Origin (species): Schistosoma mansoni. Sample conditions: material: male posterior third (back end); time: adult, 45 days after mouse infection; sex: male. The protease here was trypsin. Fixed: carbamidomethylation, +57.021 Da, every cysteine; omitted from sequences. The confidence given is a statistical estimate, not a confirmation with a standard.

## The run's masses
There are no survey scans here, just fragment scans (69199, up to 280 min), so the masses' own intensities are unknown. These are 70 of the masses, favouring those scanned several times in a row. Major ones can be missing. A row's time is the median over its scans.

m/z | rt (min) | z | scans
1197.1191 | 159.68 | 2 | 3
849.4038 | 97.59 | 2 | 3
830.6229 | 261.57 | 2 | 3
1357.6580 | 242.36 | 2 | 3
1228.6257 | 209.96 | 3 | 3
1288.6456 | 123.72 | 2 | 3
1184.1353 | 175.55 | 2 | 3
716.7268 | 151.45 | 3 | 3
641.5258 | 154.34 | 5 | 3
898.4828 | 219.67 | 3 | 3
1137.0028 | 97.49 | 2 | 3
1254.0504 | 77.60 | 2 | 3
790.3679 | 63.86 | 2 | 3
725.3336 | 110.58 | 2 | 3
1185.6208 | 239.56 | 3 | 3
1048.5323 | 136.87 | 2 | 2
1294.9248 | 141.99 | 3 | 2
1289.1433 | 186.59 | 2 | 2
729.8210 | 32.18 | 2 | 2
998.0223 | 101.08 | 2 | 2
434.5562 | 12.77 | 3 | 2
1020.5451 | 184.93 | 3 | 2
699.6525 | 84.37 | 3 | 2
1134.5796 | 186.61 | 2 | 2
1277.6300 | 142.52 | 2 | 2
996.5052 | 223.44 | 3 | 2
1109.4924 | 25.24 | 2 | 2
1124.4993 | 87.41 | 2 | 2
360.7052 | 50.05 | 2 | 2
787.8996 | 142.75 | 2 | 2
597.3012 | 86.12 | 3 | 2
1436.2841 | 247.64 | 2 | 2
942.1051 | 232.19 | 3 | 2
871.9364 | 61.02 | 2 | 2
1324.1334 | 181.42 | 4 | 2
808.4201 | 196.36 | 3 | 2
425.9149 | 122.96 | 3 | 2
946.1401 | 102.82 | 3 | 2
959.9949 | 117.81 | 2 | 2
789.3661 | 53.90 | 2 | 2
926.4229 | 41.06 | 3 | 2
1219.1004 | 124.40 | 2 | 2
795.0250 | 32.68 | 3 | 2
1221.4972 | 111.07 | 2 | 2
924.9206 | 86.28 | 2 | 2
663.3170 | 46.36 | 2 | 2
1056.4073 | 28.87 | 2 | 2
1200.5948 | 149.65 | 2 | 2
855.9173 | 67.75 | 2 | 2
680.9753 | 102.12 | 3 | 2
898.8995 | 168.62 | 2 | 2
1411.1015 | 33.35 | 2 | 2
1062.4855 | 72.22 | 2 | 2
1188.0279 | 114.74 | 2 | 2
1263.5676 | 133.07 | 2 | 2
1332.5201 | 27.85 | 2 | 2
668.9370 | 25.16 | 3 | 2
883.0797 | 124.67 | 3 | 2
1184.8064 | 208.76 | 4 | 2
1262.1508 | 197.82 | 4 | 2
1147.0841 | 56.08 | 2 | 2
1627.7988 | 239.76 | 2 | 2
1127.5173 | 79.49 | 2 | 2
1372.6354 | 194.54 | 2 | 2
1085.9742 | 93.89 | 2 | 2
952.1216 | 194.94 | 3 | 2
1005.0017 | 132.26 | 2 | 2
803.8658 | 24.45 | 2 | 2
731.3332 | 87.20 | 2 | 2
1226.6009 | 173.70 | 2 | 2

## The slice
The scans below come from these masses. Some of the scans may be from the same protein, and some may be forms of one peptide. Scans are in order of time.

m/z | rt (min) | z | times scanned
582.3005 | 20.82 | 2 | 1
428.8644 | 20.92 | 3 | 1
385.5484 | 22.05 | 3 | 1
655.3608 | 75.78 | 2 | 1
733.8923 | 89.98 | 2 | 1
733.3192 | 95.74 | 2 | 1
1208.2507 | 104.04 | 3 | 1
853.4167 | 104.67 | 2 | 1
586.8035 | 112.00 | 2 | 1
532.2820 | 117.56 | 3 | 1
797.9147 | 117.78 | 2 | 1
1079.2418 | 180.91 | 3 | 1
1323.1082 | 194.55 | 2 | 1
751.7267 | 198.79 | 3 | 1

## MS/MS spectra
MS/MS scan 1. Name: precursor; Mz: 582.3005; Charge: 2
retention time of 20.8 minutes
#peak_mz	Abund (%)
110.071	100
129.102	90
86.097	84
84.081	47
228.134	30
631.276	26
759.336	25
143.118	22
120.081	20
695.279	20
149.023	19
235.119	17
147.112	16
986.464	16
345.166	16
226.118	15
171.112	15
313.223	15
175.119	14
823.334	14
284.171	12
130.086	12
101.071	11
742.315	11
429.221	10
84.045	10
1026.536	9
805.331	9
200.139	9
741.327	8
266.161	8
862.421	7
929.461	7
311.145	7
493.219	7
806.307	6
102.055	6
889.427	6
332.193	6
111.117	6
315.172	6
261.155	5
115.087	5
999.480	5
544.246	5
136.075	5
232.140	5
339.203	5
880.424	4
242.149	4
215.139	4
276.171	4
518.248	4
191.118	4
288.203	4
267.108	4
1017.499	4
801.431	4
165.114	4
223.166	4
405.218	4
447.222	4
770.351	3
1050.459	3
Explained peaks: 147.112 (y1 +K), 284.171 (y2 +H), 801.431 (y6), 1026.536 (y8 +PQ), 235.119 (b2 +HP), 880.424 (b7), 129.102 (y1-H2O), 130.086 (y1-NH3), 266.161 (y2-H2O), 345.166 (b3-H2O), 862.421 (b7-H2O), 999.480 (b8-H2O), 339.203 (PQL internal), 84.045 (imm E-H2O), 84.081 (imm K-NH3), 86.097 (imm L/I), 101.071 (imm Q), 102.055 (imm E), 110.071 (imm H), 120.081 (imm F)
Interpretation: HPQLQFEHK
Chance of being right: 99%
Alternative assignments: n/a
Apparently also in the isolation window: IGGIQSDNM[Oxidation]GR, 2+, precursor 582.28. Ions: 171.112 (b2), 175.119 (y1), 228.134 (b3), 232.140 (y2), 493.219 (y4), 695.279 (y6), 823.334 (y7), 1050.459 (y10)

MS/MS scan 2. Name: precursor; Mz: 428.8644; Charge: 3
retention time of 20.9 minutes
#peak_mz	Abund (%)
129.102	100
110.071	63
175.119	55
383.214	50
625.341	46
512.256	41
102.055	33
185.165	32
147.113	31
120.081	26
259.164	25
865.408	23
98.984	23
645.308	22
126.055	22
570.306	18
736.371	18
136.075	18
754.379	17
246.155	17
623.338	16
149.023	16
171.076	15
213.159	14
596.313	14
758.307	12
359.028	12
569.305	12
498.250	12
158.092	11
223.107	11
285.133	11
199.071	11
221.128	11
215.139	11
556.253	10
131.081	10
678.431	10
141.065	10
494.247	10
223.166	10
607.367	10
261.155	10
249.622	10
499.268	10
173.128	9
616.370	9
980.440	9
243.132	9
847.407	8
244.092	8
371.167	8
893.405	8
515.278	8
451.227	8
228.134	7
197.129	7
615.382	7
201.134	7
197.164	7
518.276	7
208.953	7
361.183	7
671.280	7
Explained peaks: 175.119 (y1 +R), 246.155 (y2 +A), 383.214 (y3 +H), 512.256 (y4 +E), 625.341 (y5 +L), 754.379 (y6 +E), 158.092 (y1-NH3), 494.247 (y4-H2O), 736.371 (y6-H2O), 865.408 (y7-H2O), 980.440 (y8-NH3), 199.071 (b2-H2O), 102.055 (a1), 451.227 (LEHA internal), 110.071 (imm H)
Interpretation: ESANEELEHAR
Chance of being right: 99%
Alternative assignments: n/a

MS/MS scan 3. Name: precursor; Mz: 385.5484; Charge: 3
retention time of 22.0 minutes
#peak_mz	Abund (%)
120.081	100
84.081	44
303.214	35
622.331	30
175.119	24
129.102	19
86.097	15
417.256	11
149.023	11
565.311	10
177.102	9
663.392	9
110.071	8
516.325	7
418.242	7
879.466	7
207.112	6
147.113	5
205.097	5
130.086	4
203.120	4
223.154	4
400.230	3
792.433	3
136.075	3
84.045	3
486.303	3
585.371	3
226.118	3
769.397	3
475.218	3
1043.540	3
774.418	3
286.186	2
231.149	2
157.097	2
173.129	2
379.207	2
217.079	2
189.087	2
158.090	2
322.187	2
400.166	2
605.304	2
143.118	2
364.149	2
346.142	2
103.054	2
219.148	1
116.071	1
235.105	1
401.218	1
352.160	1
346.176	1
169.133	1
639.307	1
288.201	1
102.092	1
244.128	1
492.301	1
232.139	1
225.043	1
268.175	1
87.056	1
Explained peaks: 175.119 (y1 +R), 303.214 (y2 +K), 417.256 (y3 +N), 516.325 (y4 +V), 663.392 (y5 +F), 792.433 (y6 +E), 879.466 (y7 +S), 639.307 (b5), 158.090 (y1-NH3), 286.186 (y2-NH3), 400.230 (y3-NH3), 774.418 (y6-H2O), 346.176 (b3-NH3), 475.218 (b4-NH3), 189.087 (SE-CO internal), 207.112 (FS-CO internal), 217.079 (SE internal), 235.105 (FS internal), 346.142 (FSE-H2O internal), 364.149 (FSE internal), 84.045 (imm E-H2O), 84.081 (imm K-NH3), 87.056 (imm N), 120.081 (imm F)
Interpretation: KFSEFVNKR
Chance of being right: 99%
Alternative assignments: n/a

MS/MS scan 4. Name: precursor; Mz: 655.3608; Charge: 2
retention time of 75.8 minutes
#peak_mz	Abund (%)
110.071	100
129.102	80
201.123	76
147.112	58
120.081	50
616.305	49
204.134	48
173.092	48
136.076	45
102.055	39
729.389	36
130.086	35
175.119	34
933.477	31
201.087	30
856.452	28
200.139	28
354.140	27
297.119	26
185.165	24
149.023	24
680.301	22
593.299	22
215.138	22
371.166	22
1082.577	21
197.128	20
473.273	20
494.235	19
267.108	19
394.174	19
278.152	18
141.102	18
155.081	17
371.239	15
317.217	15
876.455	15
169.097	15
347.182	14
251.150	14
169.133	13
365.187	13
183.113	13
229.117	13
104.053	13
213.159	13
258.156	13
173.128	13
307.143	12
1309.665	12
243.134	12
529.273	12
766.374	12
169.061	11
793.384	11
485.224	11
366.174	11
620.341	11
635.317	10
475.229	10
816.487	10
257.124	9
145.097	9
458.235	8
Explained peaks: 147.112 (y1 +K), 204.134 (y2 +G), 317.217 (y3 +I), 816.487 (y8), 473.273 (y9++ +E), 1082.577 (y10 +H), 365.187 (b3 +NIH), 494.235 (b4 +E), 593.299 (b5 +V), 129.102 (y1-H2O), 130.086 (y1-NH3), 347.182 (b3-H2O), 200.139 (a2), 366.174 (HEV internal), 102.055 (imm E), 110.071 (imm H)
Interpretation: NIHEVIDTAIGK
Chance of being right: 99%
Alternative assignments: n/a

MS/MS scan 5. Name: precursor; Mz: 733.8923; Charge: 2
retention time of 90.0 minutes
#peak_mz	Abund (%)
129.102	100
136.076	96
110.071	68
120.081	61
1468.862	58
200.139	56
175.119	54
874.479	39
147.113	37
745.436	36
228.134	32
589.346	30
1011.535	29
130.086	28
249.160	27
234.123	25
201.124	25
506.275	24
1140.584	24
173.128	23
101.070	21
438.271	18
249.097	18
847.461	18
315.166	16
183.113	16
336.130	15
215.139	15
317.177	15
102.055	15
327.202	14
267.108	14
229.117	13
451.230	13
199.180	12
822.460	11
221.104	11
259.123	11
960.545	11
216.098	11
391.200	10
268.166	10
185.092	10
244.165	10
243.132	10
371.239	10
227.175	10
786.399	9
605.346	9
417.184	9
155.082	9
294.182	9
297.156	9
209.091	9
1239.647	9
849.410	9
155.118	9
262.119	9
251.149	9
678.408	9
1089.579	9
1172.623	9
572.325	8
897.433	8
Explained peaks: 175.119 (y1 +R), 589.346 (y5), 745.436 (y7 +GV), 874.479 (y8 +E), 1011.535 (y9 +H), 506.275 (y9++), 1140.584 (y10 +E), 1239.647 (y11 +V), 228.134 (b2 +NI), 327.202 (b3 +V), 572.325 (y5-NH3), 200.139 (a2), 268.166 (PGL internal), 102.055 (imm E), 110.071 (imm H), 120.081 (imm F)
Interpretation: NIVEHEGVPGLFR
Chance of being right: 99%
Alternative assignments: n/a

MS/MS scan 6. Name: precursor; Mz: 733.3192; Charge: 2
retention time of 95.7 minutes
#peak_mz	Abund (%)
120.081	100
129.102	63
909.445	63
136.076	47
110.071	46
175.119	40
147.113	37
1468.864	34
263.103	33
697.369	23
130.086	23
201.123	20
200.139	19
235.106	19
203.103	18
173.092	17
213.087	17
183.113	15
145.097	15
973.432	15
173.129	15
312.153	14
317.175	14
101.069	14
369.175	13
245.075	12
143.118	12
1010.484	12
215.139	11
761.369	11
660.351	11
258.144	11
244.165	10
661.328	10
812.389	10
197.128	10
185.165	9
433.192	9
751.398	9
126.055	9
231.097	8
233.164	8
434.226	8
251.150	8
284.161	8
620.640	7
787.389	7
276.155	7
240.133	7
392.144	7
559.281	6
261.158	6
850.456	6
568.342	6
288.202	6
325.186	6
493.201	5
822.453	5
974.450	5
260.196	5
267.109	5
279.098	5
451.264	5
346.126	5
Explained peaks: 175.119 (y1 +R), 288.202 (y2 +L), 451.264 (y3 +Y), 761.369 (y5 +YM[Oxidation]), 973.432 (y7 +PD), 263.103 (b2 +FD), 392.144 (b3 +E), 697.369 (y5-CH4SO), 812.389 (y6-CH4SO), 909.445 (y7-CH4SO), 235.106 (a2), 346.126 (DET internal), 120.081 (imm F), 136.076 (imm Y)
Interpretation: FDETPDYM[Oxidation]YLR
Chance of being right: 99%
Alternative assignments: n/a

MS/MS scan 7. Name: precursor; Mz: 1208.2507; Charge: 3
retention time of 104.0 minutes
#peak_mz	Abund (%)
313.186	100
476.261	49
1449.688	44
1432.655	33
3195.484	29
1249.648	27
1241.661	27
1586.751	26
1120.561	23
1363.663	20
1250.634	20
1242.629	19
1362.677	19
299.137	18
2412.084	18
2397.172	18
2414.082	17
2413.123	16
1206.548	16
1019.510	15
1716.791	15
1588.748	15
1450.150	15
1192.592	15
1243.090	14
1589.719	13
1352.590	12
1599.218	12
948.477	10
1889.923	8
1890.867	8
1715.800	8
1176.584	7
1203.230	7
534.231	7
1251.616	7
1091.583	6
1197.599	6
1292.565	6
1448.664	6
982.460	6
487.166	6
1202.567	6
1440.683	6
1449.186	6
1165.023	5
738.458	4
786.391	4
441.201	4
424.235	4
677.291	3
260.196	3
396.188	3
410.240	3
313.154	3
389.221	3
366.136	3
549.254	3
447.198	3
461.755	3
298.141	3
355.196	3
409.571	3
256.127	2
Explained peaks: 476.261 (y4), 948.477 (y9), 1019.510 (y10 +A), 1120.561 (y11 +T), 1362.677 (y14 +GNA), 1449.688 (y15 +S), 1586.751 (y16 +H), 1715.800 (y17 +E), 2412.084 (y24), 1206.548 (y24++), 1448.664 (y30++), 313.186 (b3 +IQA), 1432.655 (y15-NH3), 1588.748 (y33-H2O++), 1292.565 (b27-NH3++), 1450.150 (b31-H2O++), 256.127 (PGT internal), 1716.791 (y17 iso1)
Interpretation: IQALPNSPGTSAAPEGEANVEHSGNATAGSTQVPFGR selected as M+3
Chance of being right: 65%
Alternative assignments: IQALPN[Deamidated]SPGTSAAPEGEANVEHSGNATAGSTQVPFGR selected as M+2 [25%]

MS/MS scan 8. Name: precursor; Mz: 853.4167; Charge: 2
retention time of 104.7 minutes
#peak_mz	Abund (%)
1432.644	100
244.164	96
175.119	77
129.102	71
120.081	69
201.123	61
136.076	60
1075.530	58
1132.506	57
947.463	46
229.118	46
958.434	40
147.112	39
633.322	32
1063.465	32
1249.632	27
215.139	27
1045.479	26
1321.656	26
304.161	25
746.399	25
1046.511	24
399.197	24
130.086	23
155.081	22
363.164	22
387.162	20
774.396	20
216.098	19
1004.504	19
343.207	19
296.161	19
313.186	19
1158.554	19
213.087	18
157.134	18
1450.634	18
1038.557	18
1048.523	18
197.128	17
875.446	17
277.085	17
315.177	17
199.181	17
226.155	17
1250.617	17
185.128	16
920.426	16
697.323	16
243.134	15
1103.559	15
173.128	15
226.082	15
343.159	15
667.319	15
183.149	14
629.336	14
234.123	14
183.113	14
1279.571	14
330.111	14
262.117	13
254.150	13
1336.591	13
Explained peaks: 147.112 (y1 +K), 244.164 (y2 +P), 947.463 (y9), 697.323 (y13++), 313.186 (b3 +QAI), 129.102 (y1-H2O), 130.086 (y1-NH3), 226.155 (y2-H2O), 296.161 (b3-NH3)
Interpretation: QAIEM[Oxidation]AVSALTTDDPK
Chance of being right: 90%
Alternative assignments: n/a

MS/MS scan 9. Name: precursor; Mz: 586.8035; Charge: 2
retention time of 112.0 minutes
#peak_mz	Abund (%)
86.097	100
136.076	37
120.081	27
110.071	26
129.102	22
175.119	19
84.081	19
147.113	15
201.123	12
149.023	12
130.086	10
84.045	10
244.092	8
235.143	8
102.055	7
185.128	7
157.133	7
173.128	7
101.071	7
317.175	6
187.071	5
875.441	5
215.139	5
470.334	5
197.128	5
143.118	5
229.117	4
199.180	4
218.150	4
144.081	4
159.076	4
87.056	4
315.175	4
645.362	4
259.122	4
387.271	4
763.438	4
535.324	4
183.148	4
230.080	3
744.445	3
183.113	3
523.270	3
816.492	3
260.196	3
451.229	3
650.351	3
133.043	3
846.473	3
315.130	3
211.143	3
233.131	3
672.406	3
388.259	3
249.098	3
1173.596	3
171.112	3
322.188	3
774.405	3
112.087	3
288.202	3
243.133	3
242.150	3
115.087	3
Explained peaks: 147.113 (y1 +K), 218.150 (y2 +A), 388.259 (y4 +GL), 535.324 (y5 +F), 650.351 (y6 +D), 763.438 (y7 +I), 129.102 (y1-H2O), 130.086 (y1-NH3), 201.123 (y2-NH3), 846.473 (y8-CH4SO), 235.143 (a2), 143.118 (GL-CO internal), 157.133 (LA-CO internal), 171.112 (GL internal), 185.128 (LA internal), 229.117 (ID internal), 242.150 (GLA internal), 84.081 (imm K-NH3), 86.097 (imm L/I), 120.081 (imm F), 136.076 (imm Y)
Interpretation: VYM[Oxidation]IDFGLAK
Chance of being right: 99%
Alternative assignments: n/a

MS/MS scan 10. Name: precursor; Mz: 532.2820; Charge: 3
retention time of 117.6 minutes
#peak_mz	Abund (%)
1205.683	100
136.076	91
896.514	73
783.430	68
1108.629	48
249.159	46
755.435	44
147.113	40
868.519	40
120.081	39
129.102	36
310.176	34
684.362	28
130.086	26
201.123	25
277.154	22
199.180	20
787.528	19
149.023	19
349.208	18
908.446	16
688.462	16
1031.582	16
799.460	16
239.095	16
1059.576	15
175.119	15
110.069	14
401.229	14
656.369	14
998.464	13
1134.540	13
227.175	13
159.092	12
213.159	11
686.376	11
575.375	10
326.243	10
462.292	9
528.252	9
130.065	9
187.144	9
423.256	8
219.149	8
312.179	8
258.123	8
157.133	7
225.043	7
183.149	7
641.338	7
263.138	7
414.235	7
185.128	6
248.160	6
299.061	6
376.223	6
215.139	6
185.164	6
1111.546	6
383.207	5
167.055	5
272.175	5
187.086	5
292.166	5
Explained peaks: 175.119 (y1 +R), 312.179 (y2 +H), 528.252 (y4 +SE), 641.338 (y5 +L), 998.464 (y8 +NNE), 1111.546 (y9 +I), 227.175 (b2 +LL), 199.180 (a2), 110.069 (imm H), 159.092 (imm W)
Interpretation: LLAWINNELSEHR
Chance of being right: 90%
Alternative assignments: n/a

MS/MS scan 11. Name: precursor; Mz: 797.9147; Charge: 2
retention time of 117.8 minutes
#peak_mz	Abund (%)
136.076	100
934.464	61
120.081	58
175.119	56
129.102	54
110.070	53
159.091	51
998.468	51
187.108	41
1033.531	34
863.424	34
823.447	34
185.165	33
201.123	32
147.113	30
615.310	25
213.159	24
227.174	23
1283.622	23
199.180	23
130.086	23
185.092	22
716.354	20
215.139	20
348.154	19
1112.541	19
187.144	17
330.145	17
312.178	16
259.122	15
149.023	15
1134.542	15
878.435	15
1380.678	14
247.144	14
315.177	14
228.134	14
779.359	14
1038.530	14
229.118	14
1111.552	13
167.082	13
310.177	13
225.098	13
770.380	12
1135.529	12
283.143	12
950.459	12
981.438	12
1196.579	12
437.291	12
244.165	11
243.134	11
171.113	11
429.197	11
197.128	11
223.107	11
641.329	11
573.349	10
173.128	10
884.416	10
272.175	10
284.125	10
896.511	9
Same neutral mass as scan 10, at another charge and at about the same time. The peaks in common include that scan's b2, y1, y2, y5, y8 and y9.
Explained peaks: 175.119 (y1 +R), 312.178 (y2 +H), 641.329 (y5 +LSE), 770.380 (y6 +E), 884.416 (y7 +N), 998.468 (y8 +N), 1111.552 (y9 +I), 227.174 (b2 +LL), 981.438 (y8-NH3), 199.180 (a2), 110.070 (imm H), 159.091 (imm W)
Interpretation: LLAWINNELSEHR
Chance of being right: 90%
Alternative assignments: n/a

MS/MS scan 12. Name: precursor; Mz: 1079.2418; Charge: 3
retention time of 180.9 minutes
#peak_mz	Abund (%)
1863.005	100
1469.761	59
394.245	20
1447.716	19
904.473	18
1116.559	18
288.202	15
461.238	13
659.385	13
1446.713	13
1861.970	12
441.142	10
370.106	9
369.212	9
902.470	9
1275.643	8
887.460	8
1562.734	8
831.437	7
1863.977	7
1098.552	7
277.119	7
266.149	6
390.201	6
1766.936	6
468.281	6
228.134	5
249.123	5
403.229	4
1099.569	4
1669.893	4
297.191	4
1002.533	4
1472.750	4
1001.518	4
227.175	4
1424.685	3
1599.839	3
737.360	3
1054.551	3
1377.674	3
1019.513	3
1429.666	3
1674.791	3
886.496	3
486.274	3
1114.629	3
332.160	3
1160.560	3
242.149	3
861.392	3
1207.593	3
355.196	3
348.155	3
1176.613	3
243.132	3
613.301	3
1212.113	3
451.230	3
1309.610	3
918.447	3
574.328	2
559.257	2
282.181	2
Explained peaks: 288.202 (y2 +LR), 659.385 (y6), 831.437 (y8 +GD), 902.470 (y9 +A), 1001.518 (y10 +V), 1114.629 (y11 +I), 1469.761 (y14 +PEE), 1863.005 (y18), 461.238 (b4), 574.328 (b5 +L), 886.496 (b8 +IQA), 1766.936 (b17), 1863.977 (b18 +P), 227.175 (LI internal), 228.134 (VAG internal), 242.149 (IQ internal), 243.132 (EL internal), 249.123 (FE-CO internal), 266.149 (PPA internal), 277.119 (FE internal), 297.191 (PAK internal), 348.155 (AFE internal), 355.196 (KPE internal), 390.201 (FEL internal), 394.245 (PPAK internal)
Interpretation: LAFELIQAAGMVEPPAKPEEIVAGDSNAVLR
Chance of being right: 90%
Alternative assignments: n/a

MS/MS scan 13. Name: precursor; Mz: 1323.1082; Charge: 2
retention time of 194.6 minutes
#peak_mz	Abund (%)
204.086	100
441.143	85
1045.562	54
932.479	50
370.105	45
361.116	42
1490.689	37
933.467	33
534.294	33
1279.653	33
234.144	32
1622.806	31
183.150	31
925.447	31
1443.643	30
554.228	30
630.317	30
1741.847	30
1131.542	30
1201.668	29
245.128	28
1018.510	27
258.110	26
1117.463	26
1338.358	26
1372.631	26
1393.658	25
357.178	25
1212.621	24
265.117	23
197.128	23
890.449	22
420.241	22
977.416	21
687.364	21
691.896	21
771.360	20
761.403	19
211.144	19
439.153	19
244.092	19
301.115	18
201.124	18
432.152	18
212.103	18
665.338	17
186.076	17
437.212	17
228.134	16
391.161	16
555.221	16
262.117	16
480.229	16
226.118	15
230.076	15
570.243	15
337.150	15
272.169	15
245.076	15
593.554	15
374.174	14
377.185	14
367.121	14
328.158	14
Explained peaks: 234.144 (y2 +SK), 420.241 (y4 +SV), 534.294 (y5 +N), 761.403 (y7 +QV), 890.449 (y8 +E), 1018.510 (y9 +Q), 361.116 (b3 +MND), 432.152 (b4 +A), 1490.689 (y13-H2O)
Interpretation: MNDATTQDFLDDFLQEQVNSVSK
Chance of being right: 90%
Alternative assignments: n/a

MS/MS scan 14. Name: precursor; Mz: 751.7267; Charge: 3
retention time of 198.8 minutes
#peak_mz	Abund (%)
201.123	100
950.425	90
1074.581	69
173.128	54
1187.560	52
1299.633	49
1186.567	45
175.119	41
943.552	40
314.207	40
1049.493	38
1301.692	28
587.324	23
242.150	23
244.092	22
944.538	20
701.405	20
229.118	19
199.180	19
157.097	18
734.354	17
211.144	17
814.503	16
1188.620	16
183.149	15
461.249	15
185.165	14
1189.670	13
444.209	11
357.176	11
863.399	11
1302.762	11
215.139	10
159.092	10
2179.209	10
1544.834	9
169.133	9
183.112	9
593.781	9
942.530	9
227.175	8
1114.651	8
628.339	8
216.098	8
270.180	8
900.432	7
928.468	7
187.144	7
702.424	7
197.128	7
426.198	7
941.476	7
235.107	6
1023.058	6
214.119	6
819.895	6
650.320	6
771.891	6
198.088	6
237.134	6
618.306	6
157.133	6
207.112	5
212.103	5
Explained peaks: 175.119 (y1 +R), 461.249 (y4 +ASQ), 734.354 (y6 +SW), 863.399 (y7 +E), 950.425 (y8 +S), 1049.493 (y9 +V), 1186.567 (y10 +H), 593.781 (y10++), 1299.633 (y11 +L), 650.320 (y11++), 928.468 (y16++), 157.097 (b2 +GV), 270.180 (b3 +L), 819.895 (y14-NH3++), 357.176 (NEI internal), 444.209 (TVNE internal), 159.092 (imm W), 1187.560 (y10 iso1)
Interpretation: GVLQTVNEILHVSESWASQR
Chance of being right: 99%
Alternative assignments: n/a

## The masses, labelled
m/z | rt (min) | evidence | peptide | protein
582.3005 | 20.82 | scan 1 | HPQLQFEHK | non-specific serine/threonine protein kinase (A0A3Q0KH75)
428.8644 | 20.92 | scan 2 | ESANEELEHAR | Ferritin (A0A3Q0KGW0)
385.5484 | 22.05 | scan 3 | KFSEFVNKR | Ferritin (A0A3Q0KGW0)
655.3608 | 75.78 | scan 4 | NIHEVIDTAIGK | Ferritin (A0A3Q0KGW0)
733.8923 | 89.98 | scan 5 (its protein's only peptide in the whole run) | NIVEHEGVPGLFR | Mitochondrial carrier protein-related (G4VEN7) (rests on one peptide)
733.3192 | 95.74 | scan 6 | FDETPDYM[Oxidation]YLR | non-specific serine/threonine protein kinase (A0A3Q0KH75)
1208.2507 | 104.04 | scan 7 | IQALPNSPGTSAAPEGEANVEHSGNATAGSTQVPFGR selected as M+3 (uncertain) | non-specific serine/threonine protein kinase (A0A3Q0KH75)
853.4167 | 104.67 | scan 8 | QAIEM[Oxidation]AVSALTTDDPK | Beta-parvin-related (G4LVL5)
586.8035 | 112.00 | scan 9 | VYM[Oxidation]IDFGLAK | non-specific serine/threonine protein kinase (A0A3Q0KH75)
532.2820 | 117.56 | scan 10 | LLAWINNELSEHR | Beta-parvin-related (G4LVL5)
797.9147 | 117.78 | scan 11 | LLAWINNELSEHR | Beta-parvin-related (G4LVL5)
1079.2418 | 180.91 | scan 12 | LAFELIQAAGMVEPPAKPEEIVAGDSNAVLR | Beta-parvin-related (G4LVL5)
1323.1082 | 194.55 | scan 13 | MNDATTQDFLDDFLQEQVNSVSK | Ferritin (A0A3Q0KGW0)
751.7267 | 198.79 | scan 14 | GVLQTVNEILHVSESWASQR | Beta-parvin-related (G4LVL5)

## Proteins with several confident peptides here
- Scans 1, 6, 7 and 9: 4 peptides of non-specific serine/threonine protein kinase (A0A3Q0KH75). These scans cover residues 55-63, 154-163, 269-279 and 322-358 of its 360 residues.
- Scans 2, 3, 4 and 13: 4 peptides of Ferritin (A0A3Q0KGW0). These scans cover residues 75-94, 116-127 and 145-167 of its 190 residues.
- Scans 8, 10, 11, 12 and 14: 4 peptides of Beta-parvin-related (G4LVL5). These scans cover residues 39-54, 84-96, 142-161 and 306-336 of its 383 residues.